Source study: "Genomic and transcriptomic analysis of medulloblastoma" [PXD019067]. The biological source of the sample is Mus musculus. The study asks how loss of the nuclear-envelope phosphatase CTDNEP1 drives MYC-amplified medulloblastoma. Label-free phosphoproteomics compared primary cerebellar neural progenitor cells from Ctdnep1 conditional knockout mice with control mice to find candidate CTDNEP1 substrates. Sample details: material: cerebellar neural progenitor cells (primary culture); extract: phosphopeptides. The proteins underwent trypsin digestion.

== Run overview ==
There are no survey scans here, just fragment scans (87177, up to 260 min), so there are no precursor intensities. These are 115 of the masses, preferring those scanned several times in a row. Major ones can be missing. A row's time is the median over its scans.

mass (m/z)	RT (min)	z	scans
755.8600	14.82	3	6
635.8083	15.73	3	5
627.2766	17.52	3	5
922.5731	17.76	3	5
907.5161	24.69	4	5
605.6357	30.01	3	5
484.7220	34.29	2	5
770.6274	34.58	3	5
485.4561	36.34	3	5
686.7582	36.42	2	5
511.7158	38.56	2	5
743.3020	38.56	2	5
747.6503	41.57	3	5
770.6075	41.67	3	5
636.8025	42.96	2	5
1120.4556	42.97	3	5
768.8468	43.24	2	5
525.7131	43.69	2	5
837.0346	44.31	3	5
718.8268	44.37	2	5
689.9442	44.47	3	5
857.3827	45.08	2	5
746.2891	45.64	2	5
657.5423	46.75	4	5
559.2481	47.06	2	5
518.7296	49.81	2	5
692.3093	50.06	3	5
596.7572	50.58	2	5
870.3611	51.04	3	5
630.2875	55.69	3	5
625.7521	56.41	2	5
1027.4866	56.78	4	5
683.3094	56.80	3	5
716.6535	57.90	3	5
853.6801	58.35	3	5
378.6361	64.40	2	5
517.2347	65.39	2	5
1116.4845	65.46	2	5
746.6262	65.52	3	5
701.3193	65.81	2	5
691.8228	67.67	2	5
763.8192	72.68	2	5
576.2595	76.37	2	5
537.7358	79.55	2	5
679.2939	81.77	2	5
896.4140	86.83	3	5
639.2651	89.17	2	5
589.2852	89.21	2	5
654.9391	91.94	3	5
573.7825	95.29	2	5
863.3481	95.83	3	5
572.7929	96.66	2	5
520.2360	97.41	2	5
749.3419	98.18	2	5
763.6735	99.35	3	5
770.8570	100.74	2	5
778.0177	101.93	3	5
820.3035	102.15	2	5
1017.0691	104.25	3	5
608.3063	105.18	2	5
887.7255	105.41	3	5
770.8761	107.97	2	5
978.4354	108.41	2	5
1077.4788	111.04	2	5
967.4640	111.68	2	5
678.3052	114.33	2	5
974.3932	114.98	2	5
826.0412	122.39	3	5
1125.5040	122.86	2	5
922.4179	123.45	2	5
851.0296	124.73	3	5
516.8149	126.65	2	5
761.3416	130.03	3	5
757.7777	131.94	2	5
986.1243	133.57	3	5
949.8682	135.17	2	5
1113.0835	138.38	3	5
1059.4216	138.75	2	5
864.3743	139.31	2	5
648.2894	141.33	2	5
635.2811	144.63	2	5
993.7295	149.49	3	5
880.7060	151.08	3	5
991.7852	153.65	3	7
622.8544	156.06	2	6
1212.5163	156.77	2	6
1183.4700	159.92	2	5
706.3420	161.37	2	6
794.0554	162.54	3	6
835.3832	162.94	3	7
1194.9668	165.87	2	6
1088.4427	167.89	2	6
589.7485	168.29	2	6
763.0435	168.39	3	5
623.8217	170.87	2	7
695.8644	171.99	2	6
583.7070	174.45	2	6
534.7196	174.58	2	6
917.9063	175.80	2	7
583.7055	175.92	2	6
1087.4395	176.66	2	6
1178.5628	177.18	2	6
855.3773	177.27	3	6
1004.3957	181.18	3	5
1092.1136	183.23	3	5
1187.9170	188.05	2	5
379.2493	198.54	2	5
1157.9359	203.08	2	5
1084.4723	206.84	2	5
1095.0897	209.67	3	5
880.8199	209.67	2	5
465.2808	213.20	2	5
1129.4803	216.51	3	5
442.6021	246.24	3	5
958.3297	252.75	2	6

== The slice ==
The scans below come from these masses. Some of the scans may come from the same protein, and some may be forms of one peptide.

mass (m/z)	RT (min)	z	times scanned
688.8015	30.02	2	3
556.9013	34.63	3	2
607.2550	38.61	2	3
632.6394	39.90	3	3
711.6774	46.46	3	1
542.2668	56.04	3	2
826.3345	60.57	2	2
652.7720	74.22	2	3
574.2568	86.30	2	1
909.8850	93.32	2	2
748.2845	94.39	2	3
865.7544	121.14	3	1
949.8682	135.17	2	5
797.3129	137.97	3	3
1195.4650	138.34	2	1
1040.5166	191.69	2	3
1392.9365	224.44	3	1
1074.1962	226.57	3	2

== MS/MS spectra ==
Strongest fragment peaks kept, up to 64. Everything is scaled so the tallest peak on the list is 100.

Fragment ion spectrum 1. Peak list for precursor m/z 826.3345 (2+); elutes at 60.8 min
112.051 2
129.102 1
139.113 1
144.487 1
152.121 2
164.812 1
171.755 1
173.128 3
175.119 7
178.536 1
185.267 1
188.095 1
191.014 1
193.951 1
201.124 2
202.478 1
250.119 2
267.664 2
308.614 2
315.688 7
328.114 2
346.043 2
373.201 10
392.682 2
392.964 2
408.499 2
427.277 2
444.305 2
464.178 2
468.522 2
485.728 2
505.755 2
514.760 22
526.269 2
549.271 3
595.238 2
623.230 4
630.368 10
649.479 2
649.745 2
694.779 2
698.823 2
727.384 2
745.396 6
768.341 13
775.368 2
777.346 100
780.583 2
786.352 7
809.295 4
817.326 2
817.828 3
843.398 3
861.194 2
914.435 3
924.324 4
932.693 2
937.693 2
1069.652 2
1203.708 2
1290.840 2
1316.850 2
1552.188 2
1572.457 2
Best candidate: (-17.03)-QSEES(+79.97)PADDGELRR
Probability: 0.99
From: Transcriptional regulator ATRX (Atrx, Q61687)
Peak labels:
112.051 2 unknown
129.102 1 unknown
139.113 1 unknown
144.487 1 unknown
152.121 2 unknown
164.812 1 unknown
171.755 1 unknown
173.128 3 unknown
175.119 7 y1+
178.536 1 unknown
185.267 1 unknown
188.095 1 unknown
191.014 1 unknown
193.951 1 unknown
201.124 2 unknown
202.478 1 unknown
250.119 2 unknown
267.664 2 unknown
308.614 2 unknown
315.688 7 unknown
328.114 2 b3+
346.043 2 unknown
373.201 10 unknown
392.682 2 unknown
392.964 2 unknown
408.499 2 unknown
427.277 2 y3-NH3+
444.305 2 y3+
464.178 2 unknown
468.522 2 unknown
485.728 2 unknown
505.755 2 y9-H2O++
514.760 22 y9++
526.269 2 unknown
549.271 3 y10-H3PO4++
595.238 2 unknown
623.230 4 b6-H3PO4+
630.368 10 y5+
649.479 2 unknown
649.745 2 unknown
694.779 2 unknown
698.823 2 unknown
727.384 2 y6-H2O+
745.396 6 y6+
768.341 13 unknown
775.368 2 unknown
777.346 100 precursor-H3PO4++
780.583 2 unknown
786.352 7 unknown
809.295 4 b8-H3PO4+
817.326 2 precursor-H2O++
817.828 3 precursor-NH3++
843.398 3 y7-NH3+
861.194 2 unknown
914.435 3 y8-NH3+
924.324 4 b9-H3PO4+
932.693 2 unknown
937.693 2 unknown
1069.652 2 unknown
1203.708 2 unknown
1290.840 2 unknown
1316.850 2 unknown
1552.188 2 unknown
1572.457 2 unknown

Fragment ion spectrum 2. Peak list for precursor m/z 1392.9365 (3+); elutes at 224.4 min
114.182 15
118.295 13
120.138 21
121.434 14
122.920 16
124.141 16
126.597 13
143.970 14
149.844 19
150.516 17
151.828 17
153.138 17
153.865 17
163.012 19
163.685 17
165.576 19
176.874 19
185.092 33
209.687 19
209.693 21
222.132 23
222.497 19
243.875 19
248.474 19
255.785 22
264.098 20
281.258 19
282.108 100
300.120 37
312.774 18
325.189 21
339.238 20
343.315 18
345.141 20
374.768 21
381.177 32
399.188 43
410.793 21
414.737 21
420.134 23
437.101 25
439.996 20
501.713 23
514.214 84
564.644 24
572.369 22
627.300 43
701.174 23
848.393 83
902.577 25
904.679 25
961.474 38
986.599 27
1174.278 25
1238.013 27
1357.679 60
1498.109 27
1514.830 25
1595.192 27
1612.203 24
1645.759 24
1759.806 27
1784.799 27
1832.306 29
Best candidate: DPSVDITQDLVDESEEERFDDMSS(+79.97)PGLELPSC(+57.02)ELSR
Probability: 0.70
Alternatives: DPSVDITQDLVDESEEERFDDMS(+79.97)SPGLELPSC(+57.02)ELSR [0.15]; DPSVDITQDLVDES(+79.97)EEERFDDMSSPGLELPSC(+57.02)ELSR [0.05]
From: Serine/threonine-protein phosphatase 4 regulatory subunit 3A (Ppp4r3a, Q6P2K6)
Peak labels for the leading candidate:
114.182 15 unknown
118.295 13 unknown
120.138 21 unknown
121.434 14 unknown
122.920 16 unknown
124.141 16 unknown
126.597 13 unknown
143.970 14 unknown
149.844 19 unknown
150.516 17 unknown
151.828 17 unknown
153.138 17 unknown
153.865 17 unknown
163.012 19 unknown
163.685 17 unknown
165.576 19 unknown
176.874 19 unknown
185.092 33 a2+
209.687 19 unknown
209.693 21 unknown
222.132 23 unknown
222.497 19 unknown
243.875 19 unknown
248.474 19 unknown
255.785 22 unknown
264.098 20 unknown
281.258 19 unknown
282.108 100 b3-H2O+
300.120 37 b3+
312.774 18 unknown
325.189 21 unknown
339.238 20 unknown
343.315 18 unknown
345.141 20 TQD internal
374.768 21 unknown
381.177 32 b4-H2O+
399.188 43 b4+
410.793 21 unknown
414.737 21 unknown
420.134 23 unknown
437.101 25 unknown
439.996 20 unknown
501.713 23 unknown
514.214 84 b5+
564.644 24 unknown
572.369 22 unknown
627.300 43 b6+
701.174 23 unknown
848.393 83 y7+
902.577 25 unknown
904.679 25 unknown
961.474 38 y8+
986.599 27 unknown
1174.278 25 unknown
1238.013 27 unknown
1357.679 60 y12+
1498.109 27 unknown
1514.830 25 unknown
1595.192 27 unknown
1612.203 24 y28-H3PO4++
1645.759 24 unknown
1759.806 27 y16-H3PO4+
1784.799 27 unknown
1832.306 29 y31++

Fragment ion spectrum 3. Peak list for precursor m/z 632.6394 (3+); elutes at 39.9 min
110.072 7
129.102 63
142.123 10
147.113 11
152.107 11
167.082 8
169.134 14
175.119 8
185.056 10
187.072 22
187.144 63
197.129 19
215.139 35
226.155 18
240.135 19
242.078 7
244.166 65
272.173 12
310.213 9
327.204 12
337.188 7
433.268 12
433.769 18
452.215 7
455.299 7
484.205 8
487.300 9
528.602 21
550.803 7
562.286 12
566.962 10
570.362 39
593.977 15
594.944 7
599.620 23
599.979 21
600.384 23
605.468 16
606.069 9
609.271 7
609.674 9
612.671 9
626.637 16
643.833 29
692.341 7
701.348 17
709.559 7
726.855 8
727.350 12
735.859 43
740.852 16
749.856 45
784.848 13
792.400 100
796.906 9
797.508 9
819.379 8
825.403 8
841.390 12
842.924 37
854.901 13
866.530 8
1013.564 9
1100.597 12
Best candidate: LTLS(+79.97)DGESGEEKPTKPK
Probability: 0.99
From: Transcriptional regulator ATRX (Atrx, Q61687)
Peak labels:
110.072 7 unknown
129.102 63 y1-H2O+
142.123 10 unknown
147.113 11 y1+
152.107 11 unknown
167.082 8 unknown
169.134 14 unknown
175.119 8 unknown
185.056 10 unknown
187.072 22 GE internal
187.144 63 a2+
197.129 19 b2-H2O+
215.139 35 b2+
226.155 18 y2-H2O+
240.135 19 unknown
242.078 7 unknown
244.166 65 y2+
272.173 12 unknown
310.213 9 b3-H2O+
327.204 12 KPT internal
337.188 7 unknown
433.268 12 unknown
433.769 18 unknown
452.215 7 unknown
455.299 7 y4-H2O+
484.205 8 unknown
487.300 9 unknown
528.602 21 unknown
550.803 7 y10++
562.286 12 unknown
566.962 10 unknown
570.362 39 y5+
593.977 15 unknown
594.944 7 y16+++
599.620 23 unknown
599.979 21 precursor-H3PO4+++
600.384 23 unknown
605.468 16 unknown
606.069 9 unknown
609.271 7 unknown
609.674 9 unknown
612.671 9 unknown
626.637 16 precursor-H2O+++
643.833 29 y12++
692.341 7 y13-H2O++
701.348 17 y13++
709.559 7 unknown
726.855 8 unknown
727.350 12 unknown
735.859 43 y14-H3PO4++
740.852 16 unknown
749.856 45 unknown
784.848 13 y14++
792.400 100 y15-H3PO4++
796.906 9 unknown
797.508 9 unknown
819.379 8 unknown
825.403 8 unknown
841.390 12 y15++
842.924 37 y16-H3PO4++
854.901 13 unknown
866.530 8 unknown
1013.564 9 y9+
1100.597 12 y10+

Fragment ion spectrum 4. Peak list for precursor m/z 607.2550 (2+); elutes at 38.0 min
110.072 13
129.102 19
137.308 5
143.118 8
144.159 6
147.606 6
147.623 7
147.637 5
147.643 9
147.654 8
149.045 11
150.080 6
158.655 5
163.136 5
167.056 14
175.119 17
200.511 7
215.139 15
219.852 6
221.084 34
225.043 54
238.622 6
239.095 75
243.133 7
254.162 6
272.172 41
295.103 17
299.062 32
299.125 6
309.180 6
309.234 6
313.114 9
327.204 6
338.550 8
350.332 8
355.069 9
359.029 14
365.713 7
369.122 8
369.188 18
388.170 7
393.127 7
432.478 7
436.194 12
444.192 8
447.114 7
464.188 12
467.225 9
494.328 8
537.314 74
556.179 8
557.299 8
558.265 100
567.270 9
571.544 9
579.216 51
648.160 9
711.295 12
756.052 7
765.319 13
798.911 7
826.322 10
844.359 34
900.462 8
Best candidate: (-17.03)-QQSHDPVS(+79.97)PR
Probability: 0.99
From: WW domain-containing adapter protein with coiled-coil (Wac, Q924H7)
Peak labels:
110.072 13 Imm-H
129.102 19 unknown
137.308 5 unknown
143.118 8 unknown
144.159 6 unknown
147.606 6 unknown
147.623 7 unknown
147.637 5 unknown
147.643 9 unknown
147.654 8 unknown
149.045 11 unknown
150.080 6 unknown
158.655 5 unknown
163.136 5 unknown
167.056 14 unknown
175.119 17 y1+
200.511 7 unknown
215.139 15 unknown
219.852 6 unknown
221.084 34 unknown
225.043 54 unknown
238.622 6 unknown
239.095 75 unknown
243.133 7 unknown
254.162 6 y2-H2O+
272.172 41 y2+
295.103 17 unknown
299.062 32 unknown
299.125 6 unknown
309.180 6 unknown
309.234 6 unknown
313.114 9 unknown
327.204 6 unknown
338.550 8 unknown
350.332 8 unknown
355.069 9 unknown
359.029 14 unknown
365.713 7 unknown
369.122 8 unknown
369.188 18 unknown
388.170 7 b7++
393.127 7 unknown
432.478 7 unknown
436.194 12 a4+
444.192 8 y7++
447.114 7 unknown
464.188 12 b4+
467.225 9 unknown
494.328 8 unknown
537.314 74 y5-H3PO4+
556.179 8 unknown
557.299 8 unknown
558.265 100 precursor-H3PO4++
567.270 9 unknown
571.544 9 unknown
579.216 51 b5+
648.160 9 unknown
711.295 12 unknown
756.052 7 unknown
765.319 13 unknown
798.911 7 unknown
826.322 10 unknown
844.359 34 b8-H3PO4+
900.462 8 unknown

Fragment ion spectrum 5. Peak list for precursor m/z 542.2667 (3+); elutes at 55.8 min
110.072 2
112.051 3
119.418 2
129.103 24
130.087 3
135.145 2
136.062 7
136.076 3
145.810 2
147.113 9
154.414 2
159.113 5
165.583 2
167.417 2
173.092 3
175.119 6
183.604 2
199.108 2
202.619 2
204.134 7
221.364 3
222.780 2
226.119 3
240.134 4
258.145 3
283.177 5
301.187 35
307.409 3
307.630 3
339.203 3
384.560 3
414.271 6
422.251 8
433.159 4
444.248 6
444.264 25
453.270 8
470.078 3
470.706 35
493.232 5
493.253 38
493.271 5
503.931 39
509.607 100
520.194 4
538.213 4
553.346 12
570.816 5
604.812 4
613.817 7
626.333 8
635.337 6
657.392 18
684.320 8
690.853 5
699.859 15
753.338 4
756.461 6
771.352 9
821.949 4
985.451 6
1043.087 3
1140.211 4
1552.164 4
Best candidate: KEELS(+79.97)DSVDKLPGK
Probability: 0.95
From: Transcriptional regulator ATRX (Atrx, Q61687)
Peak labels:
110.072 2 unknown
112.051 3 unknown
119.418 2 unknown
129.103 24 y1-H2O+
130.087 3 y1-NH3+
135.145 2 unknown
136.062 7 unknown
136.076 3 unknown
145.810 2 unknown
147.113 9 y1+
154.414 2 unknown
159.113 5 unknown
165.583 2 unknown
167.417 2 unknown
173.092 3 unknown
175.119 6 unknown
183.604 2 unknown
199.108 2 unknown
202.619 2 unknown
204.134 7 y2+
221.364 3 unknown
222.780 2 unknown
226.119 3 unknown
240.134 4 b2-H2O+
258.145 3 b2+
283.177 5 y3-H2O+
301.187 35 y3+
307.409 3 unknown
307.630 3 unknown
339.203 3 unknown
384.560 3 unknown
414.271 6 y4+
422.251 8 y8++
433.159 4 unknown
444.248 6 unknown
444.264 25 unknown
453.270 8 unknown
470.078 3 unknown
470.706 35 unknown
493.232 5 b9-H3PO4++
493.253 38 unknown
493.271 5 unknown
503.931 39 unknown
509.607 100 precursor-H3PO4+++
520.194 4 unknown
538.213 4 unknown
553.346 12 unknown
570.816 5 y11-H3PO4++
604.812 4 unknown
613.817 7 b11-H3PO4++
626.333 8 unknown
635.337 6 y12-H3PO4++
657.392 18 y6+
684.320 8 y12++
690.853 5 b13-H3PO4++
699.859 15 y13-H3PO4++
753.338 4 unknown
756.461 6 y7+
771.352 9 b7-H3PO4+
821.949 4 unknown
985.451 6 b9-H3PO4+
1043.087 3 unknown
1140.211 4 unknown
1552.164 4 unknown

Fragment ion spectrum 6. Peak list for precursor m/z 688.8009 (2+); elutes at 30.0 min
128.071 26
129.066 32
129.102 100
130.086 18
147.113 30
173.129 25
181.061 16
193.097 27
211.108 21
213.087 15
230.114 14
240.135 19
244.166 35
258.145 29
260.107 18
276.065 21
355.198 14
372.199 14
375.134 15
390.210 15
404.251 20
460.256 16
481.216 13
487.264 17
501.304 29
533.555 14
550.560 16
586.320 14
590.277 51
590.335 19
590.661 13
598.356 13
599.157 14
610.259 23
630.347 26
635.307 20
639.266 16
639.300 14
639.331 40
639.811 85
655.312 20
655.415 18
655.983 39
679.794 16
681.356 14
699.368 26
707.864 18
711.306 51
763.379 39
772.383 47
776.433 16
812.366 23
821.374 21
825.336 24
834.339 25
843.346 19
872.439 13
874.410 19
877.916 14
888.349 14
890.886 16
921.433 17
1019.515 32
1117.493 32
Best candidate: VC(+57.02)DQTSKFS(+79.97)PK
Probability: 0.90
Alternatives: VC(+57.02)DQTS(+79.97)KFSPK [0.05]
From: Transcriptional regulator ATRX (Atrx, Q61687)
Peak labels for the leading candidate:
128.071 26 unknown
129.066 32 unknown
129.102 100 y1-H2O+
130.086 18 y1-NH3+
147.113 30 y1+
173.129 25 unknown
181.061 16 unknown
193.097 27 unknown
211.108 21 unknown
213.087 15 unknown
230.114 14 unknown
240.135 19 unknown
244.166 35 y2+
258.145 29 unknown
260.107 18 b2+
276.065 21 unknown
355.198 14 unknown
372.199 14 unknown
375.134 15 b3+
390.210 15 unknown
404.251 20 unknown
460.256 16 y4-H3PO4+
481.216 13 unknown
487.264 17 unknown
501.304 29 unknown
533.555 14 unknown
550.560 16 unknown
586.320 14 unknown
590.277 51 y10-H3PO4++
590.335 19 unknown
590.661 13 unknown
598.356 13 unknown
599.157 14 unknown
610.259 23 unknown
630.347 26 unknown
635.307 20 unknown
639.266 16 y10++
639.300 14 unknown
639.331 40 unknown
639.811 85 precursor-H3PO4++
655.312 20 unknown
655.415 18 unknown
655.983 39 unknown
679.794 16 precursor-H2O++
681.356 14 unknown
699.368 26 unknown
707.864 18 unknown
711.306 51 unknown
763.379 39 unknown
772.383 47 unknown
776.433 16 y7-H3PO4+
812.366 23 unknown
821.374 21 unknown
825.336 24 unknown
834.339 25 unknown
843.346 19 unknown
872.439 13 unknown
874.410 19 y7+
877.916 14 unknown
888.349 14 unknown
890.886 16 unknown
921.433 17 unknown
1019.515 32 y9-H3PO4+
1117.493 32 y9+

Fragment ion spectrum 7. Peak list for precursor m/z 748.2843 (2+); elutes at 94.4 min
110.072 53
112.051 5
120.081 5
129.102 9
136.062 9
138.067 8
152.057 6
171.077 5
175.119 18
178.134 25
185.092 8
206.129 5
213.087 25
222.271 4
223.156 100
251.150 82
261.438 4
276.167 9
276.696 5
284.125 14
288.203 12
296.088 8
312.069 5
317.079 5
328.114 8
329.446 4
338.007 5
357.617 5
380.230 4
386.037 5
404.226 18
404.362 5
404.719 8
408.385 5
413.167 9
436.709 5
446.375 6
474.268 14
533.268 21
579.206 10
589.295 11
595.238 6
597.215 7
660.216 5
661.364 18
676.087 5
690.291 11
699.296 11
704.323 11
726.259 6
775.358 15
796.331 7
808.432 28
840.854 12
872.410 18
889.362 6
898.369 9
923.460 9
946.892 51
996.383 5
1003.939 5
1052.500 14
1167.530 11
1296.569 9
Relative to scan 1, the neutral mass is about 156.10 Da lighter. The peaks in common include scan 1's b3+ and y1+. Moved by the same mass, divided by the ion's charge: that scan's y3+ to 288.203 (y2+ here), y5+ to 474.268 (y4+ here), y6+ to 589.295 (y5+ here), y9++ to 436.709 (y8++ here).
Best candidate: (-17.03)-QSEES(+79.97)PADDGELR
Probability: 0.99
From: Transcriptional regulator ATRX (Atrx, Q61687)
Peak labels:
110.072 53 unknown
112.051 5 unknown
120.081 5 unknown
129.102 9 unknown
136.062 9 unknown
138.067 8 unknown
152.057 6 unknown
171.077 5 a2+
175.119 18 y1+
178.134 25 unknown
185.092 8 unknown
206.129 5 unknown
213.087 25 unknown
222.271 4 unknown
223.156 100 unknown
251.150 82 unknown
261.438 4 unknown
276.167 9 unknown
276.696 5 unknown
284.125 14 unknown
288.203 12 y2+
296.088 8 unknown
312.069 5 unknown
317.079 5 unknown
328.114 8 b3+
329.446 4 unknown
338.007 5 unknown
357.617 5 unknown
380.230 4 unknown
386.037 5 unknown
404.226 18 unknown
404.362 5 unknown
404.719 8 unknown
408.385 5 unknown
413.167 9 unknown
436.709 5 y8++
446.375 6 unknown
474.268 14 y4+
533.268 21 unknown
579.206 10 unknown
589.295 11 y5+
595.238 6 unknown
597.215 7 unknown
660.216 5 unknown
661.364 18 unknown
676.087 5 unknown
690.291 11 unknown
699.296 11 precursor-H3PO4++
704.323 11 y6+
726.259 6 unknown
775.358 15 y7+
796.331 7 unknown
808.432 28 unknown
840.854 12 unknown
872.410 18 y8+
889.362 6 unknown
898.369 9 unknown
923.460 9 unknown
946.892 51 unknown
996.383 5 unknown
1003.939 5 unknown
1052.500 14 unknown
1167.530 11 unknown
1296.569 9 unknown

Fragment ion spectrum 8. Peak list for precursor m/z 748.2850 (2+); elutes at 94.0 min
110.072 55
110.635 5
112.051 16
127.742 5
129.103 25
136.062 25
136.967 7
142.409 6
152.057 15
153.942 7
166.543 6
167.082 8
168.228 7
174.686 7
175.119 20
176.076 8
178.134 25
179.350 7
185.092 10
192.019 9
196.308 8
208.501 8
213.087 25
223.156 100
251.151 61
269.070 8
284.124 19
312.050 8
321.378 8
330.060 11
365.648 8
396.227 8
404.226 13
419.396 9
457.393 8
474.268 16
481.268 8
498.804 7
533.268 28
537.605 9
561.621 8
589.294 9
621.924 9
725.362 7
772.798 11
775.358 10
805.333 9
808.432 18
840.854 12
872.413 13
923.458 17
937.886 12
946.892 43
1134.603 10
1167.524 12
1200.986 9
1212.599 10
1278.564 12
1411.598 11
The same precursor as scan 7 and at about the same time. Shared peaks include scan 7's y1+, y4+, y5+, y7+ and y8+.
Best candidate: (-17.03)-QSEES(+79.97)PADDGELR
Probability: 0.85
From: Transcriptional regulator ATRX (Atrx, Q61687)
Peak labels:
110.072 55 unknown
110.635 5 unknown
112.051 16 unknown
127.742 5 unknown
129.103 25 unknown
136.062 25 unknown
136.967 7 unknown
142.409 6 unknown
152.057 15 unknown
153.942 7 unknown
166.543 6 unknown
167.082 8 unknown
168.228 7 unknown
174.686 7 unknown
175.119 20 y1+
176.076 8 unknown
178.134 25 unknown
179.350 7 unknown
185.092 10 unknown
192.019 9 unknown
196.308 8 unknown
208.501 8 unknown
213.087 25 unknown
223.156 100 unknown
251.151 61 unknown
269.070 8 unknown
284.124 19 unknown
312.050 8 unknown
321.378 8 unknown
330.060 11 unknown
365.648 8 unknown
396.227 8 unknown
404.226 13 unknown
419.396 9 unknown
457.393 8 unknown
474.268 16 y4+
481.268 8 unknown
498.804 7 unknown
533.268 28 unknown
537.605 9 unknown
561.621 8 unknown
589.294 9 y5+
621.924 9 unknown
725.362 7 unknown
772.798 11 unknown
775.358 10 y7+
805.333 9 unknown
808.432 18 unknown
840.854 12 unknown
872.413 13 y8+
923.458 17 unknown
937.886 12 unknown
946.892 43 unknown
1134.603 10 unknown
1167.524 12 unknown
1200.986 9 unknown
1212.599 10 unknown
1278.564 12 unknown
1411.598 11 unknown

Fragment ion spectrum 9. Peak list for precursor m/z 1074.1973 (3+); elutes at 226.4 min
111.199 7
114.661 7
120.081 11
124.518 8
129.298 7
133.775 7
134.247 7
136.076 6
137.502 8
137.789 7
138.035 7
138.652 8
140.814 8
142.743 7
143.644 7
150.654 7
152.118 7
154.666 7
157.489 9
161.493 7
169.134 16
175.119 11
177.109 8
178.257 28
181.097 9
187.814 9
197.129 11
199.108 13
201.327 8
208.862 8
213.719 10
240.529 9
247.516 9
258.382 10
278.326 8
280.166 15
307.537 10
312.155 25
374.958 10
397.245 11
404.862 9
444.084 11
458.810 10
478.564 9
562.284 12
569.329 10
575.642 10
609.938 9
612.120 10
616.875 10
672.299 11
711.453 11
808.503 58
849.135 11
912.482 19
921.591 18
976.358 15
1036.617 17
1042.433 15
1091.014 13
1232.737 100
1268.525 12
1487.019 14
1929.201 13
Best candidate: VAGEAAETDS(+79.97)EPEPEPTVVPVDLPPLVVQR
Probability: 0.55
Alternatives: VAGEAAET(+79.97)DSEPEPEPTVVPVDLPPLVVQR [0.20]; VAGEAAETDSEPEPEPT(+79.97)VVPVDLPPLVVQR [0.15]
From: Biogenesis of lysosome-related organelles complex 1 subunit 3 (Bloc1s3, Q5U5M8)
Peak labels for the leading candidate:
111.199 7 unknown
114.661 7 unknown
120.081 11 unknown
124.518 8 unknown
129.298 7 unknown
133.775 7 unknown
134.247 7 unknown
136.076 6 unknown
137.502 8 unknown
137.789 7 unknown
138.035 7 unknown
138.652 8 unknown
140.814 8 unknown
142.743 7 unknown
143.644 7 unknown
150.654 7 unknown
152.118 7 unknown
154.666 7 unknown
157.489 9 unknown
161.493 7 unknown
169.134 16 unknown
175.119 11 y1+
177.109 8 unknown
178.257 28 unknown
181.097 9 unknown
187.814 9 unknown
197.129 11 unknown
199.108 13 unknown
201.327 8 unknown
208.862 8 unknown
213.719 10 unknown
240.529 9 unknown
247.516 9 unknown
258.382 10 unknown
278.326 8 unknown
280.166 15 unknown
307.537 10 unknown
312.155 25 PVD internal
374.958 10 unknown
397.245 11 PTVV internal
404.862 9 unknown
444.084 11 unknown
458.810 10 unknown
478.564 9 unknown
562.284 12 unknown
569.329 10 unknown
575.642 10 unknown
609.938 9 unknown
612.120 10 unknown
616.875 10 y11++
672.299 11 unknown
711.453 11 y6+
808.503 58 y7+
849.135 11 unknown
912.482 19 unknown
921.591 18 y8+
976.358 15 unknown
1036.617 17 y9+
1042.433 15 b11-H3PO4+
1091.014 13 unknown
1232.737 100 y11+
1268.525 12 b13-H3PO4+
1487.019 14 unknown
1929.201 13 unknown

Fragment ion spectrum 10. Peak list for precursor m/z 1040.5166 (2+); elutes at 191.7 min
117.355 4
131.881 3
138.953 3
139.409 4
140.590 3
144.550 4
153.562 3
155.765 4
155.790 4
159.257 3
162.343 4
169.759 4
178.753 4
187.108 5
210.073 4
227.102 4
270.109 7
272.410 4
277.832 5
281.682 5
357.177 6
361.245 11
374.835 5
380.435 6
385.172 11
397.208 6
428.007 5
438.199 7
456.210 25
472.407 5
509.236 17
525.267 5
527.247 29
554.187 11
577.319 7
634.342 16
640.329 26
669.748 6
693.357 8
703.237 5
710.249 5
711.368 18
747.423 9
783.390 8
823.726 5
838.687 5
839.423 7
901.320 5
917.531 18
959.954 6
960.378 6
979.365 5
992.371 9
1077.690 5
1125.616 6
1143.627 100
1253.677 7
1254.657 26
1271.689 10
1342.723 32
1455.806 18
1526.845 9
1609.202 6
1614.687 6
Best candidate: SVS(+79.97)EAALAQPEGLLGTDTLK
Probability: 0.90
Alternatives: S(+79.97)VSEAALAQPEGLLGTDTLK [0.10]
From: Hormone-sensitive lipase (Lipe, P54310)
Peak labels for the leading candidate:
117.355 4 unknown
131.881 3 unknown
138.953 3 unknown
139.409 4 unknown
140.590 3 unknown
144.550 4 unknown
153.562 3 unknown
155.765 4 unknown
155.790 4 unknown
159.257 3 unknown
162.343 4 unknown
169.759 4 unknown
178.753 4 unknown
187.108 5 b2+
210.073 4 unknown
227.102 4 PE internal
270.109 7 unknown
272.410 4 unknown
277.832 5 unknown
281.682 5 unknown
357.177 6 unknown
361.245 11 y3+
374.835 5 unknown
380.435 6 unknown
385.172 11 b4-H3PO4+
397.208 6 PEGL internal
428.007 5 unknown
438.199 7 unknown
456.210 25 b5-H3PO4+
472.407 5 unknown
509.236 17 unknown
525.267 5 unknown
527.247 29 b6-H3PO4+
554.187 11 b5+
577.319 7 y5+
634.342 16 y6+
640.329 26 b7-H3PO4+
669.748 6 unknown
693.357 8 unknown
703.237 5 unknown
710.249 5 unknown
711.368 18 b8-H3PO4+
747.423 9 y7+
783.390 8 unknown
823.726 5 unknown
838.687 5 unknown
839.423 7 b9-H3PO4+
901.320 5 unknown
917.531 18 y9+
959.954 6 unknown
960.378 6 unknown
979.365 5 unknown
992.371 9 unknown
1077.690 5 unknown
1125.616 6 y11-H2O+
1143.627 100 y11+
1253.677 7 y12-H2O+
1254.657 26 y12-NH3+
1271.689 10 y12+
1342.723 32 y13+
1455.806 18 y14+
1526.845 9 y15+
1609.202 6 unknown
1614.687 6 unknown

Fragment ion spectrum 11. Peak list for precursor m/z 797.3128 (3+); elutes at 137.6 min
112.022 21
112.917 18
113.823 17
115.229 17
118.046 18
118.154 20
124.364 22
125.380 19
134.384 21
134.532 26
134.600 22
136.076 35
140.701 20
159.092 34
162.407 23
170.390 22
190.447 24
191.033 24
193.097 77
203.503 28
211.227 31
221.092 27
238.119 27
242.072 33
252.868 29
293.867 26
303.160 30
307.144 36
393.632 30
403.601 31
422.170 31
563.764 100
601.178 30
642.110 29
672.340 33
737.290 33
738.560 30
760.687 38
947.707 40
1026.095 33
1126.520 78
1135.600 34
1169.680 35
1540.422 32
Best candidate: GYTS(+79.97)EDDTWEPEVHLEDC(+57.02)K
Probability: 0.30
Alternatives: GYTSEDDT(+79.97)WEPEVHLEDC(+57.02)K [0.15]; GYT(+79.97)SEDDTWEPEVHLEDC(+57.02)K [0.10]
From: M-phase phosphoprotein 8 (Mphosph8, Q3TYA6), if the peptide is right
Peak labels for the leading candidate:
112.022 21 unknown
112.917 18 unknown
113.823 17 unknown
115.229 17 unknown
118.046 18 unknown
118.154 20 unknown
124.364 22 unknown
125.380 19 unknown
134.384 21 unknown
134.532 26 unknown
134.600 22 unknown
136.076 35 Imm-Y
140.701 20 unknown
159.092 34 Imm-W
162.407 23 unknown
170.390 22 unknown
190.447 24 unknown
191.033 24 unknown
193.097 77 a2+
203.503 28 unknown
211.227 31 unknown
221.092 27 b2+
238.119 27 unknown
242.072 33 unknown
252.868 29 unknown
293.867 26 unknown
303.160 30 unknown
307.144 36 y2+
393.632 30 unknown
403.601 31 unknown
422.170 31 y3+
563.764 100 y9++
601.178 30 unknown
642.110 29 unknown
672.340 33 unknown
737.290 33 unknown
738.560 30 unknown
760.687 38 unknown
947.707 40 unknown
1026.095 33 unknown
1126.520 78 y9+
1135.600 34 unknown
1169.680 35 unknown
1540.422 32 unknown

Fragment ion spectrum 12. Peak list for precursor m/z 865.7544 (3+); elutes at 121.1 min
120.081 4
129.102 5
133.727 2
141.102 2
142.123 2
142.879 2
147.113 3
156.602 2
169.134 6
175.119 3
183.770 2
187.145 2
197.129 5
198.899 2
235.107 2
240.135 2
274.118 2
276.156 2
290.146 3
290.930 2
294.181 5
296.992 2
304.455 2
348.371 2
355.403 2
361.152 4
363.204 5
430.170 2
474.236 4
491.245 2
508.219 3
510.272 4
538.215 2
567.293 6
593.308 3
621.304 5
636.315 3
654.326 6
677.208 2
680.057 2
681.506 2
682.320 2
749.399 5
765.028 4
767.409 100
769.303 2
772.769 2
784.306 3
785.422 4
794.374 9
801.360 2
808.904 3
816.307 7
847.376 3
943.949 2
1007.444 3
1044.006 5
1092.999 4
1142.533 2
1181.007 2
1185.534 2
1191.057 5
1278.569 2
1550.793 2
Best candidate: LTPVSLSNS(+79.97)PIKGVDC(+57.02)QEVSQEK
Probability: 0.70
Alternatives: LTPVSLS(+79.97)NSPIKGVDC(+57.02)QEVSQEK [0.15]
From: Transcriptional regulator ATRX (Atrx, Q61687)
Peak labels for the leading candidate:
120.081 4 unknown
129.102 5 y1-H2O+
133.727 2 unknown
141.102 2 unknown
142.123 2 unknown
142.879 2 unknown
147.113 3 y1+
156.602 2 unknown
169.134 6 unknown
175.119 3 unknown
183.770 2 unknown
187.145 2 a2+
197.129 5 b2-H2O+
198.899 2 unknown
235.107 2 unknown
240.135 2 unknown
274.118 2 unknown
276.156 2 y2+
290.146 3 unknown
290.930 2 unknown
294.181 5 b3-H2O+
296.992 2 unknown
304.455 2 unknown
348.371 2 unknown
355.403 2 unknown
361.152 4 unknown
363.204 5 unknown
430.170 2 unknown
474.236 4 unknown
491.245 2 y4+
508.219 3 unknown
510.272 4 unknown
538.215 2 unknown
567.293 6 unknown
593.308 3 unknown
621.304 5 unknown
636.315 3 unknown
654.326 6 unknown
677.208 2 unknown
680.057 2 unknown
681.506 2 unknown
682.320 2 unknown
749.399 5 unknown
765.028 4 unknown
767.409 100 unknown
769.303 2 unknown
772.769 2 unknown
784.306 3 unknown
785.422 4 unknown
794.374 9 y21+++
801.360 2 unknown
808.904 3 y14++
816.307 7 unknown
847.376 3 unknown
943.949 2 y17-H3PO4++
1007.444 3 y8+
1044.006 5 b19-H2O++
1092.999 4 y19++
1142.533 2 y20++
1181.007 2 unknown
1185.534 2 unknown
1191.057 5 y21++
1278.569 2 y11+
1550.793 2 unknown

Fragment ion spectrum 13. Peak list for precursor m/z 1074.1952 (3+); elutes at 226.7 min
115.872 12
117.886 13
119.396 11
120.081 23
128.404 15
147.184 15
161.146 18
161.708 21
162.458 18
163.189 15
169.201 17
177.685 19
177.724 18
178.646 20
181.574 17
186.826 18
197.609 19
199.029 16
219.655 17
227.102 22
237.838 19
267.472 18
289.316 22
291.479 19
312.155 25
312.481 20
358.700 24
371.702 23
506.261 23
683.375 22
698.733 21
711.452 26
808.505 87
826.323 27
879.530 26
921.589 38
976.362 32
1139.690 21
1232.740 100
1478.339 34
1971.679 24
Best candidate: VAGEAAETDSEPEPEPT(+79.97)VVPVDLPPLVVQR
Probability: 0.30
Alternatives: VAGEAAETDS(+79.97)EPEPEPTVVPVDLPPLVVQR [0.20]; VAGEAAET(+79.97)DSEPEPEPTVVPVDLPPLVVQR [0.10]
From: Biogenesis of lysosome-related organelles complex 1 subunit 3 (Bloc1s3, Q5U5M8), if the peptide is right
Peak labels for the leading candidate:
115.872 12 unknown
117.886 13 unknown
119.396 11 unknown
120.081 23 unknown
128.404 15 unknown
147.184 15 unknown
161.146 18 unknown
161.708 21 unknown
162.458 18 unknown
163.189 15 unknown
169.201 17 unknown
177.685 19 unknown
177.724 18 unknown
178.646 20 unknown
181.574 17 unknown
186.826 18 unknown
197.609 19 unknown
199.029 16 unknown
219.655 17 unknown
227.102 22 unknown
237.838 19 unknown
267.472 18 unknown
289.316 22 unknown
291.479 19 unknown
312.155 25 PVD internal
312.481 20 unknown
358.700 24 unknown
371.702 23 unknown
506.261 23 unknown
683.375 22 unknown
698.733 21 unknown
711.452 26 y6+
808.505 87 y7+
826.323 27 unknown
879.530 26 unknown
921.589 38 y8+
976.362 32 unknown
1139.690 21 unknown
1232.740 100 y11+
1478.339 34 unknown
1971.679 24 unknown

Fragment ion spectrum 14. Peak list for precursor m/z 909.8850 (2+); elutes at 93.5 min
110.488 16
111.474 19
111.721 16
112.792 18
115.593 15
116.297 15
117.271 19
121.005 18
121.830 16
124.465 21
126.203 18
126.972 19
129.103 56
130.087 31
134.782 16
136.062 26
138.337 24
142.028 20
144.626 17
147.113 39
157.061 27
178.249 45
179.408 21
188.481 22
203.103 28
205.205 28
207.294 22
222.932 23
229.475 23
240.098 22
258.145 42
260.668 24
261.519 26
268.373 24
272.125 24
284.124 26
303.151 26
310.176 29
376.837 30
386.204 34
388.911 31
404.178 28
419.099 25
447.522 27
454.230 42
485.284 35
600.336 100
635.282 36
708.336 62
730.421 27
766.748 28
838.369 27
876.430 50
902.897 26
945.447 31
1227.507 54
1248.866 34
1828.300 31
Best candidate: TTSTSNPSS(+79.97)PAPDWYK
Probability: 0.85
From: Transcriptional regulator ATRX (Atrx, Q61687)
Peak labels:
110.488 16 unknown
111.474 19 unknown
111.721 16 unknown
112.792 18 unknown
115.593 15 unknown
116.297 15 unknown
117.271 19 unknown
121.005 18 unknown
121.830 16 unknown
124.465 21 unknown
126.203 18 unknown
126.972 19 unknown
129.103 56 y1-H2O+
130.087 31 y1-NH3+
134.782 16 unknown
136.062 26 unknown
138.337 24 unknown
142.028 20 unknown
144.626 17 unknown
147.113 39 y1+
157.061 27 unknown
178.249 45 unknown
179.408 21 unknown
188.481 22 unknown
203.103 28 b2+
205.205 28 unknown
207.294 22 unknown
222.932 23 unknown
229.475 23 unknown
240.098 22 unknown
258.145 42 unknown
260.668 24 unknown
261.519 26 unknown
268.373 24 unknown
272.125 24 b3-H2O+
284.124 26 APD internal
303.151 26 unknown
310.176 29 y2+
376.837 30 unknown
386.204 34 unknown
388.911 31 unknown
404.178 28 unknown
419.099 25 unknown
447.522 27 unknown
454.230 42 unknown
485.284 35 unknown
600.336 100 unknown
635.282 36 unknown
708.336 62 y5+
730.421 27 unknown
766.748 28 unknown
838.369 27 unknown
876.430 50 y7+
902.897 26 unknown
945.447 31 y8-H3PO4+
1227.507 54 y10+
1248.866 34 unknown
1828.300 31 unknown

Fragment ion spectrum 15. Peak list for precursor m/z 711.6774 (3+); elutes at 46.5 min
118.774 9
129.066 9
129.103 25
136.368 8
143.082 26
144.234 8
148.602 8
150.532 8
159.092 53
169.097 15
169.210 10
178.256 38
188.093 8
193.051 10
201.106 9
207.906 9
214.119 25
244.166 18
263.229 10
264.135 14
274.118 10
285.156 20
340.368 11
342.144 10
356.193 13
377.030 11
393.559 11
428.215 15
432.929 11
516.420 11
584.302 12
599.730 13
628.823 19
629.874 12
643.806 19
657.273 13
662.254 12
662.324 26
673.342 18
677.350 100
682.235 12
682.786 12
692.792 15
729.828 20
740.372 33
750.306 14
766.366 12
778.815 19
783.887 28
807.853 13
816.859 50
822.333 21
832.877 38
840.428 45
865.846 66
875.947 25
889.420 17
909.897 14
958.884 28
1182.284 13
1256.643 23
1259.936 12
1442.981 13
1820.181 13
Best candidate: AAAAALSGS(+79.97)PPQTEKPTHYR
Probability: 0.90
From: Putative E3 ubiquitin-protein ligase UNKL (Unkl, Q5FWH2)
Peak labels:
118.774 9 unknown
129.066 9 unknown
129.103 25 unknown
136.368 8 unknown
143.082 26 b2+
144.234 8 unknown
148.602 8 unknown
150.532 8 unknown
159.092 53 unknown
169.097 15 unknown
169.210 10 unknown
178.256 38 unknown
188.093 8 unknown
193.051 10 unknown
201.106 9 unknown
207.906 9 unknown
214.119 25 b3+
244.166 18 unknown
263.229 10 unknown
264.135 14 unknown
274.118 10 unknown
285.156 20 b4+
340.368 11 unknown
342.144 10 unknown
356.193 13 b5+
377.030 11 unknown
393.559 11 unknown
428.215 15 unknown
432.929 11 unknown
516.420 11 unknown
584.302 12 PQTEK internal
599.730 13 unknown
628.823 19 y10++
629.874 12 unknown
643.806 19 unknown
657.273 13 unknown
662.254 12 unknown
662.324 26 unknown
673.342 18 y5+
677.350 100 y11++
682.235 12 unknown
682.786 12 unknown
692.792 15 unknown
729.828 20 unknown
740.372 33 y13-H3PO4++
750.306 14 unknown
766.366 12 unknown
778.815 19 unknown
783.887 28 y14-H3PO4++
807.853 13 unknown
816.859 50 unknown
822.333 21 unknown
832.877 38 y14++
840.428 45 y15-H3PO4++
865.846 66 unknown
875.947 25 y16-H3PO4++
889.420 17 y15++
909.897 14 unknown
958.884 28 unknown
1182.284 13 unknown
1256.643 23 y10+
1259.936 12 unknown
1442.981 13 unknown
1820.181 13 unknown

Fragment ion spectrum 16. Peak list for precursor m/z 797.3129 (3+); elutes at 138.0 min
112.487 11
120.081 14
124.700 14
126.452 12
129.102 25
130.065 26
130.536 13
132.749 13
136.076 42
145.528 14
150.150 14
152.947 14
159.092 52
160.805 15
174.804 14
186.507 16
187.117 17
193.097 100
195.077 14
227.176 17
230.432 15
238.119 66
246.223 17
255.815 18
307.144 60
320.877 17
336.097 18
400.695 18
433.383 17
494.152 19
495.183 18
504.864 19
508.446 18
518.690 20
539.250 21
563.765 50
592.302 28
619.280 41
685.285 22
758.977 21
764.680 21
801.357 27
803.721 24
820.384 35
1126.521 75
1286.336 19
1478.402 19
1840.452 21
Best candidate: GY(+79.97)TSEDDTWEPEVHLEDC(+57.02)K
Probability: 0.25
Alternatives: GYTS(+79.97)EDDTWEPEVHLEDC(+57.02)K [0.20]; GYT(+79.97)SEDDTWEPEVHLEDC(+57.02)K [0.10]; GYTSEDDT(+79.97)WEPEVHLEDC(+57.02)K [0.05]
From: M-phase phosphoprotein 8 (Mphosph8, Q3TYA6), if the peptide is right
Peak labels for the leading candidate:
112.487 11 unknown
120.081 14 unknown
124.700 14 unknown
126.452 12 unknown
129.102 25 y1-H2O+
130.065 26 unknown
130.536 13 unknown
132.749 13 unknown
136.076 42 Imm-Y
145.528 14 unknown
150.150 14 unknown
152.947 14 unknown
159.092 52 Imm-W
160.805 15 unknown
174.804 14 unknown
186.507 16 unknown
187.117 17 unknown
193.097 100 unknown
195.077 14 unknown
227.176 17 unknown
230.432 15 unknown
238.119 66 unknown
246.223 17 unknown
255.815 18 unknown
307.144 60 y2+
320.877 17 unknown
336.097 18 unknown
400.695 18 unknown
433.383 17 unknown
494.152 19 unknown
495.183 18 unknown
504.864 19 unknown
508.446 18 unknown
518.690 20 unknown
539.250 21 unknown
563.765 50 y9++
592.302 28 unknown
619.280 41 y10-H2O++
685.285 22 unknown
758.977 21 unknown
764.680 21 unknown
801.357 27 y6+
803.721 24 unknown
820.384 35 unknown
1126.521 75 y9+
1286.336 19 unknown
1478.402 19 unknown
1840.452 21 unknown

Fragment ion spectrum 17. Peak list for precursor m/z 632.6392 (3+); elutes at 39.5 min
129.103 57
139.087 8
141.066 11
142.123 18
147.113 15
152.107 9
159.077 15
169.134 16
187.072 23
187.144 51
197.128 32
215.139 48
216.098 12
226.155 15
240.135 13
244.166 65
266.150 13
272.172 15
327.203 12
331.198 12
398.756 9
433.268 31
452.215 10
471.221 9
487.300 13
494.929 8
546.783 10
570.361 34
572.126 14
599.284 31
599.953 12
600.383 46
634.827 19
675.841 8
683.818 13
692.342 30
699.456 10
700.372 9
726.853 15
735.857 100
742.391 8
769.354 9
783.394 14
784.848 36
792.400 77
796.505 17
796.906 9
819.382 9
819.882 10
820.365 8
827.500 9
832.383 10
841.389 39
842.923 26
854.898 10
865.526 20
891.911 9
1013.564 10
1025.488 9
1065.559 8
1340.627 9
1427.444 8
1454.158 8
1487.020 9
Same precursor as scan 3 and at about the same time. A modification may sit on another residue here, which would move the fragments between the two sites. Recurring here: scan 3's b2+, y1+, y2+, y5+, y9+, y14++ and y15++.
Best candidate: LTLSDGES(+79.97)GEEKPTKPK
Probability: 0.99
From: Transcriptional regulator ATRX (Atrx, Q61687)
Peak labels:
129.103 57 y1-H2O+
139.087 8 unknown
141.066 11 unknown
142.123 18 unknown
147.113 15 y1+
152.107 9 unknown
159.077 15 GE-CO internal
169.134 16 unknown
187.072 23 GE internal
187.144 51 a2+
197.128 32 b2-H2O+
215.139 48 b2+
216.098 12 unknown
226.155 15 y2-H2O+
240.135 13 unknown
244.166 65 y2+
266.150 13 unknown
272.172 15 unknown
327.203 12 KPT internal
331.198 12 unknown
398.756 9 unknown
433.268 31 unknown
452.215 10 unknown
471.221 9 unknown
487.300 13 unknown
494.929 8 unknown
546.783 10 unknown
570.361 34 y5+
572.126 14 unknown
599.284 31 unknown
599.953 12 unknown
600.383 46 unknown
634.827 19 y12-H3PO4++
675.841 8 unknown
683.818 13 y12++
692.342 30 y13-H3PO4++
699.456 10 unknown
700.372 9 unknown
726.853 15 unknown
735.857 100 y14-H3PO4++
742.391 8 unknown
769.354 9 unknown
783.394 14 unknown
784.848 36 y14++
792.400 77 y15-H3PO4++
796.505 17 unknown
796.906 9 unknown
819.382 9 unknown
819.882 10 unknown
820.365 8 unknown
827.500 9 y7+
832.383 10 y15-H2O++
841.389 39 y15++
842.923 26 y16-H3PO4++
854.898 10 unknown
865.526 20 unknown
891.911 9 y16++
1013.564 10 y9+
1025.488 9 unknown
1065.559 8 unknown
1340.627 9 unknown
1427.444 8 unknown
1454.158 8 unknown
1487.020 9 unknown

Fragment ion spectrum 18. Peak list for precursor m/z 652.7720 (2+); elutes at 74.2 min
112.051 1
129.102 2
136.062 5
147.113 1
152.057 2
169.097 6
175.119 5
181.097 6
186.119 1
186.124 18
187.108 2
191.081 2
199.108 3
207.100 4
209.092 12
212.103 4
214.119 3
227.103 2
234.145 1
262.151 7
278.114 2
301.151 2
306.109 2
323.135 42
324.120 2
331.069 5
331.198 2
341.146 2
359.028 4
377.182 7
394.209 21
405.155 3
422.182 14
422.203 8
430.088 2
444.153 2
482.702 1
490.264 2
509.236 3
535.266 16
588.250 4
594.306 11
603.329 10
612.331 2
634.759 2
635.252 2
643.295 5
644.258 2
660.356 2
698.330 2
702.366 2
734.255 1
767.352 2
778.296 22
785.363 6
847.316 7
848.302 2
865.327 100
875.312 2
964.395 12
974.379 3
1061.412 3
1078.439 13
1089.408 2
Best candidate: EPNVSY(+79.97)IC(+57.02)SR
Probability: 0.99
From: Glycogen synthase kinase-3 alpha (Gsk3a, Q2NL51) (or a close relative)
Peak labels:
112.051 1 unknown
129.102 2 unknown
136.062 5 unknown
147.113 1 unknown
152.057 2 unknown
169.097 6 VS-H2O internal
175.119 5 y1+
181.097 6 unknown
186.119 1 unknown
186.124 18 NV-CO internal
187.108 2 VS internal
191.081 2 unknown
199.108 3 a2+
207.100 4 unknown
209.092 12 b2-H2O+
212.103 4 PN internal
214.119 3 NV internal
227.103 2 b2+
234.145 1 unknown
262.151 7 y2+
278.114 2 unknown
301.151 2 NVS internal
306.109 2 unknown
323.135 42 b3-H2O+
324.120 2 b3-NH3+
331.069 5 SY(+79.97) internal
331.198 2 unknown
341.146 2 b3+
359.028 4 unknown
377.182 7 unknown
394.209 21 unknown
405.155 3 y3-NH3+
422.182 14 y3+
422.203 8 b4-H2O+
430.088 2 unknown
444.153 2 SY(+79.97)I internal
482.702 1 y7++
490.264 2 unknown
509.236 3 b5-H2O+
535.266 16 y4+
588.250 4 y9++
594.306 11 unknown
603.329 10 unknown
612.331 2 unknown
634.759 2 unknown
635.252 2 unknown
643.295 5 unknown
644.258 2 precursor-NH3++
660.356 2 unknown
698.330 2 unknown
702.366 2 unknown
734.255 1 unknown
767.352 2 unknown
778.296 22 y5+
785.363 6 unknown
847.316 7 y6-H2O+
848.302 2 y6-NH3+
865.327 100 y6+
875.312 2 unknown
964.395 12 y7+
974.379 3 unknown
1061.412 3 y8-NH3+
1078.439 13 y8+
1089.408 2 unknown

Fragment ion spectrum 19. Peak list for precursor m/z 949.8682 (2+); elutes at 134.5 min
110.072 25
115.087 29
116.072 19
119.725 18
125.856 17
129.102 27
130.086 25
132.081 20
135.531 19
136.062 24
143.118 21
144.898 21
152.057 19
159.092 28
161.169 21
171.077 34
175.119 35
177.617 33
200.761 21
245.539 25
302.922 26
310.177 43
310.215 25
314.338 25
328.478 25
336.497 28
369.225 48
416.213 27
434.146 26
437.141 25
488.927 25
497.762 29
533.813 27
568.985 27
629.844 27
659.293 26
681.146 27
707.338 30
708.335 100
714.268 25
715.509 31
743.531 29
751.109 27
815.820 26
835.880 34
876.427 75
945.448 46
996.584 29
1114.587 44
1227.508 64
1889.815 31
Best candidate: TT(+79.97)STSNPSS(+79.97)PAPDWYK
Probability: 0.20
Alternatives: T(+79.97)TSTSNPSS(+79.97)PAPDWYK [0.20]; TTS(+79.97)TSNPSS(+79.97)PAPDWYK [0.15]; TTSTS(+79.97)NPSS(+79.97)PAPDWYK [0.15]
From: Transcriptional regulator ATRX (Atrx, Q61687), if the peptide is right
Peak labels for the leading candidate:
110.072 25 unknown
115.087 29 unknown
116.072 19 unknown
119.725 18 unknown
125.856 17 unknown
129.102 27 y1-H2O+
130.086 25 y1-NH3+
132.081 20 unknown
135.531 19 unknown
136.062 24 unknown
143.118 21 unknown
144.898 21 unknown
152.057 19 unknown
159.092 28 Imm-W
161.169 21 unknown
171.077 34 unknown
175.119 35 unknown
177.617 33 unknown
200.761 21 unknown
245.539 25 unknown
302.922 26 unknown
310.177 43 y2+
310.215 25 unknown
314.338 25 unknown
328.478 25 unknown
336.497 28 unknown
369.225 48 unknown
416.213 27 unknown
434.146 26 unknown
437.141 25 unknown
488.927 25 unknown
497.762 29 unknown
533.813 27 unknown
568.985 27 unknown
629.844 27 unknown
659.293 26 unknown
681.146 27 unknown
707.338 30 unknown
708.335 100 y5+
714.268 25 unknown
715.509 31 unknown
743.531 29 unknown
751.109 27 unknown
815.820 26 unknown
835.880 34 unknown
876.427 75 y7+
945.448 46 y8-H3PO4+
996.584 29 unknown
1114.587 44 unknown
1227.508 64 y10+
1889.815 31 unknown

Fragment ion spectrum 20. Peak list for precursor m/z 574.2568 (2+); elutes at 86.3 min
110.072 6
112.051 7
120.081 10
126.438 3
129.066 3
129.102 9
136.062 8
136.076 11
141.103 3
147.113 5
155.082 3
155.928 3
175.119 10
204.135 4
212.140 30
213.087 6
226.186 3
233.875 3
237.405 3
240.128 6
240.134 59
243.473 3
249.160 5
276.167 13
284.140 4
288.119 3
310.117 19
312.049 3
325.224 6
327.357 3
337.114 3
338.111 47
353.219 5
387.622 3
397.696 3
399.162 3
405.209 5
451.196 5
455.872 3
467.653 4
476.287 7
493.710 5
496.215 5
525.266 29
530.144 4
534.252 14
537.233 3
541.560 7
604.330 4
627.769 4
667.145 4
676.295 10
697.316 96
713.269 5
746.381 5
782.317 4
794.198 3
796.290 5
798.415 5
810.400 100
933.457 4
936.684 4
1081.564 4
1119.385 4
Best candidate: S(+79.97)GLIYEETR
Probability: 0.99
From: Histone H4 (H4c1, P62806)
Peak labels:
110.072 6 unknown
112.051 7 unknown
120.081 10 unknown
126.438 3 unknown
129.066 3 unknown
129.102 9 unknown
136.062 8 unknown
136.076 11 Imm-Y
141.103 3 unknown
147.113 5 unknown
155.082 3 unknown
155.928 3 unknown
175.119 10 y1+
204.135 4 unknown
212.140 30 unknown
213.087 6 unknown
226.186 3 unknown
233.875 3 unknown
237.405 3 unknown
240.128 6 unknown
240.134 59 b3-H3PO4+
243.473 3 unknown
249.160 5 unknown
276.167 13 y2+
284.140 4 unknown
288.119 3 unknown
310.117 19 a3+
312.049 3 unknown
325.224 6 unknown
327.357 3 unknown
337.114 3 unknown
338.111 47 b3+
353.219 5 b4-H3PO4+
387.622 3 unknown
397.696 3 unknown
399.162 3 unknown
405.209 5 y3+
451.196 5 b4+
455.872 3 unknown
467.653 4 unknown
476.287 7 unknown
493.710 5 unknown
496.215 5 unknown
525.266 29 precursor-H3PO4++
530.144 4 unknown
534.252 14 y4+
537.233 3 unknown
541.560 7 unknown
604.330 4 unknown
627.769 4 unknown
667.145 4 unknown
676.295 10 unknown
697.316 96 y5+
713.269 5 unknown
746.381 5 unknown
782.317 4 unknown
794.198 3 unknown
796.290 5 unknown
798.415 5 unknown
810.400 100 y6+
933.457 4 unknown
936.684 4 unknown
1081.564 4 unknown
1119.385 4 unknown

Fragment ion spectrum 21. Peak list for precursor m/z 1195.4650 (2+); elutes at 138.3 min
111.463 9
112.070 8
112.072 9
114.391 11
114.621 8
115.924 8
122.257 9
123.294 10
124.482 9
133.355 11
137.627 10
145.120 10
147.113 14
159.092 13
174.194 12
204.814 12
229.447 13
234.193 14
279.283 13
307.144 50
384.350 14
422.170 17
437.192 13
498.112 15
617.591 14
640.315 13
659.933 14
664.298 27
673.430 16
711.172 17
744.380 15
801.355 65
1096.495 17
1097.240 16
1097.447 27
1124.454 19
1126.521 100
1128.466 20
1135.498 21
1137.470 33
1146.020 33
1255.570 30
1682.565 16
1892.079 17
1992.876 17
Best candidate: GYTS(+79.97)EDDTWEPEVHLEDC(+57.02)K
Probability: 0.25
Alternatives: GY(+79.97)TSEDDTWEPEVHLEDC(+57.02)K [0.25]; GYT(+79.97)SEDDTWEPEVHLEDC(+57.02)K [0.20]; GYTSEDDT(+79.97)WEPEVHLEDC(+57.02)K [0.15]
From: M-phase phosphoprotein 8 (Mphosph8, Q3TYA6)
Peak labels for the leading candidate:
111.463 9 unknown
112.070 8 unknown
112.072 9 unknown
114.391 11 unknown
114.621 8 unknown
115.924 8 unknown
122.257 9 unknown
123.294 10 unknown
124.482 9 unknown
133.355 11 unknown
137.627 10 unknown
145.120 10 unknown
147.113 14 y1+
159.092 13 Imm-W
174.194 12 unknown
204.814 12 unknown
229.447 13 unknown
234.193 14 unknown
279.283 13 unknown
307.144 50 y2+
384.350 14 unknown
422.170 17 y3+
437.192 13 unknown
498.112 15 unknown
617.591 14 unknown
640.315 13 unknown
659.933 14 unknown
664.298 27 y5+
673.430 16 unknown
711.172 17 unknown
744.380 15 unknown
801.355 65 y6+
1096.495 17 unknown
1097.240 16 unknown
1097.447 27 unknown
1124.454 19 unknown
1126.521 100 y9+
1128.466 20 unknown
1135.498 21 unknown
1137.470 33 unknown
1146.020 33 unknown
1255.570 30 y10+
1682.565 16 unknown
1892.079 17 unknown
1992.876 17 unknown

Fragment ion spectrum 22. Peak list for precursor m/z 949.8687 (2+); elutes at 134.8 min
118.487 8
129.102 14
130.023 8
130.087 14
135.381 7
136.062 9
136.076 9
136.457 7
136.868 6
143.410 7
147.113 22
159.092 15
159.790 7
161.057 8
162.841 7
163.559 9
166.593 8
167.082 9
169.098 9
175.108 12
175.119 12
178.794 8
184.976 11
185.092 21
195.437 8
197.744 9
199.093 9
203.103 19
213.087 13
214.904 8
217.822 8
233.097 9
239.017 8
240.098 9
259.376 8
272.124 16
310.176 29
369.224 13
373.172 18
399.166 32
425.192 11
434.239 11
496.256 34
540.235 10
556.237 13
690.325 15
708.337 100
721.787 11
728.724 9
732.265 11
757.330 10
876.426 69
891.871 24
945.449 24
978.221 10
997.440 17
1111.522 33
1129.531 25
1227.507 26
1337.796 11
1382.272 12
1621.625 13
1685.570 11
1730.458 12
Compared with scan 14, this peptide measures about 79.97 Da heavier. The peaks in common include that scan's b2+, y1+, y2+, y5+, y7+ and y10+.
Best candidate: TTS(+79.97)TSNPSS(+79.97)PAPDWYK
Probability: 0.55
Alternatives: TTSTS(+79.97)NPSS(+79.97)PAPDWYK [0.25]; TTST(+79.97)SNPSS(+79.97)PAPDWYK [0.15]
From: Transcriptional regulator ATRX (Atrx, Q61687)
Peak labels for the leading candidate:
118.487 8 unknown
129.102 14 y1-H2O+
130.023 8 unknown
130.087 14 y1-NH3+
135.381 7 unknown
136.062 9 unknown
136.076 9 Imm-Y
136.457 7 unknown
136.868 6 unknown
143.410 7 unknown
147.113 22 y1+
159.092 15 Imm-W
159.790 7 unknown
161.057 8 unknown
162.841 7 unknown
163.559 9 unknown
166.593 8 unknown
167.082 9 unknown
169.098 9 PA internal
175.108 12 a2+
175.119 12 unknown
178.794 8 unknown
184.976 11 unknown
185.092 21 b2-H2O+
195.437 8 unknown
197.744 9 unknown
199.093 9 unknown
203.103 19 b2+
213.087 13 PD internal
214.904 8 unknown
217.822 8 unknown
233.097 9 unknown
239.017 8 unknown
240.098 9 unknown
259.376 8 unknown
272.124 16 b3-H3PO4+
310.176 29 y2+
369.224 13 unknown
373.172 18 b4-H3PO4+
399.166 32 PDW internal
425.192 11 unknown
434.239 11 unknown
496.256 34 y3+
540.235 10 unknown
556.237 13 unknown
690.325 15 y5-H2O+
708.337 100 y5+
721.787 11 unknown
728.724 9 unknown
732.265 11 unknown
757.330 10 unknown
876.426 69 y7+
891.871 24 unknown
945.449 24 y8-H3PO4+
978.221 10 unknown
997.440 17 unknown
1111.522 33 unknown
1129.531 25 y10-H3PO4+
1227.507 26 y10+
1337.796 11 unknown
1382.272 12 unknown
1621.625 13 unknown
1685.570 11 unknown
1730.458 12 unknown

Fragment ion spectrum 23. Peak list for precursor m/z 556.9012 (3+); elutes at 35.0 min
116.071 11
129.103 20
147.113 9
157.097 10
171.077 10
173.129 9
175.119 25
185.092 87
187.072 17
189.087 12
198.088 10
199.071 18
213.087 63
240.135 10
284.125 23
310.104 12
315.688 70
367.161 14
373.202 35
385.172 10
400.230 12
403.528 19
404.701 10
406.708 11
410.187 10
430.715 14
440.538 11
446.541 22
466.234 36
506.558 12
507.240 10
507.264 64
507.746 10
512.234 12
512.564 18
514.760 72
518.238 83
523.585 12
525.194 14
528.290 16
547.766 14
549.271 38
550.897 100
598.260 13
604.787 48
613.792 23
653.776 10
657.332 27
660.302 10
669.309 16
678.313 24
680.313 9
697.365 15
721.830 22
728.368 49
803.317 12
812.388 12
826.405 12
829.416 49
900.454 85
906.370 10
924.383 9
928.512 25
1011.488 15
Best candidate: QSEES(+79.97)PADDGELRR
Probability: 0.99
From: Transcriptional regulator ATRX (Atrx, Q61687)
Peak labels:
116.071 11 unknown
129.103 20 unknown
147.113 9 unknown
157.097 10 unknown
171.077 10 unknown
173.129 9 unknown
175.119 25 y1+
185.092 87 unknown
187.072 17 unknown
189.087 12 unknown
198.088 10 b2-H2O+
199.071 18 b2-NH3+
213.087 63 unknown
240.135 10 unknown
284.125 23 PAD internal
310.104 12 unknown
315.688 70 y5++
367.161 14 unknown
373.202 35 y6++
385.172 10 unknown
400.230 12 unknown
403.528 19 unknown
404.701 10 unknown
406.708 11 unknown
410.187 10 unknown
430.715 14 y7++
440.538 11 unknown
446.541 22 unknown
466.234 36 y8++
506.558 12 unknown
507.240 10 unknown
507.264 64 unknown
507.746 10 unknown
512.234 12 unknown
512.564 18 unknown
514.760 72 y9++
518.238 83 unknown
523.585 12 unknown
525.194 14 unknown
528.290 16 unknown
547.766 14 unknown
549.271 38 y10-H3PO4++
550.897 100 precursor-H2O+++
598.260 13 y10++
604.787 48 unknown
613.792 23 y11-H3PO4++
653.776 10 y11-H2O++
657.332 27 unknown
660.302 10 unknown
669.309 16 unknown
678.313 24 y12-H3PO4++
680.313 9 unknown
697.365 15 unknown
721.830 22 y13-H3PO4++
728.368 49 y6-NH3+
803.317 12 unknown
812.388 12 unknown
826.405 12 unknown
829.416 49 unknown
900.454 85 unknown
906.370 10 unknown
924.383 9 unknown
928.512 25 unknown
1011.488 15 y9-NH3+

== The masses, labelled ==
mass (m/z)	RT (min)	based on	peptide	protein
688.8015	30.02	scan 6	VC(+57.02)DQTSKFS(+79.97)PK (site uncertain)	Atrx
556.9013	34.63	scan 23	QSEES(+79.97)PADDGELRR	Atrx
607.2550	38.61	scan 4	(-17.03)-QQSHDPVS(+79.97)PR	Wac
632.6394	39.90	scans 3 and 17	LTLS(+79.97)DGESGEEKPTKPK	Atrx
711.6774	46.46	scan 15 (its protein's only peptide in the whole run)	AAAAALSGS(+79.97)PPQTEKPTHYR	Unkl (rests on one peptide)
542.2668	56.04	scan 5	KEELS(+79.97)DSVDKLPGK	Atrx
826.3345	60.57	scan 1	(-17.03)-QSEES(+79.97)PADDGELRR	Atrx
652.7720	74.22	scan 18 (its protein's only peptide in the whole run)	EPNVSY(+79.97)IC(+57.02)SR	Gsk3a (or a close relative) (rests on one peptide)
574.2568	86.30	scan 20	S(+79.97)GLIYEETR	H4c1
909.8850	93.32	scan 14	TTSTSNPSS(+79.97)PAPDWYK	Atrx
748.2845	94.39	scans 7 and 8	(-17.03)-QSEES(+79.97)PADDGELR	Atrx
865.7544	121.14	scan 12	LTPVSLSNS(+79.97)PIKGVDC(+57.02)QEVSQEK (site uncertain)	Atrx
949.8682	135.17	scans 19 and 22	TTS(+79.97)TSNPSS(+79.97)PAPDWYK (site uncertain)	Atrx
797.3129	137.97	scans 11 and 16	GYTS(+79.97)EDDTWEPEVHLEDC(+57.02)K (only a guess)	Mphosph8, if the peptide is right
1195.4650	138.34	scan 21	GYTS(+79.97)EDDTWEPEVHLEDC(+57.02)K (site uncertain)	Mphosph8
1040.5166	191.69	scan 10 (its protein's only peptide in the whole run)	SVS(+79.97)EAALAQPEGLLGTDTLK (site uncertain)	Lipe (rests on one peptide)
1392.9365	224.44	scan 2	DPSVDITQDLVDESEEERFDDMSS(+79.97)PGLELPSC(+57.02)ELSR (site uncertain)	Ppp4r3a
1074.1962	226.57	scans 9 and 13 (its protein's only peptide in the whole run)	VAGEAAETDS(+79.97)EPEPEPTVVPVDLPPLVVQR (site uncertain)	Bloc1s3 (rests on one peptide)

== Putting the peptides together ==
- Scans 1, 3, 5, 6, 7, 8, 12, 14, 17, 22 and 23: 7 peptides of Transcriptional regulator ATRX (Atrx, Q61687). These scans cover residues 307-317, 582-604, 1037-1050, 1286-1299, 1332-1348 and 1971-1986 of its 2476 residues. Scan 19 may belong here too.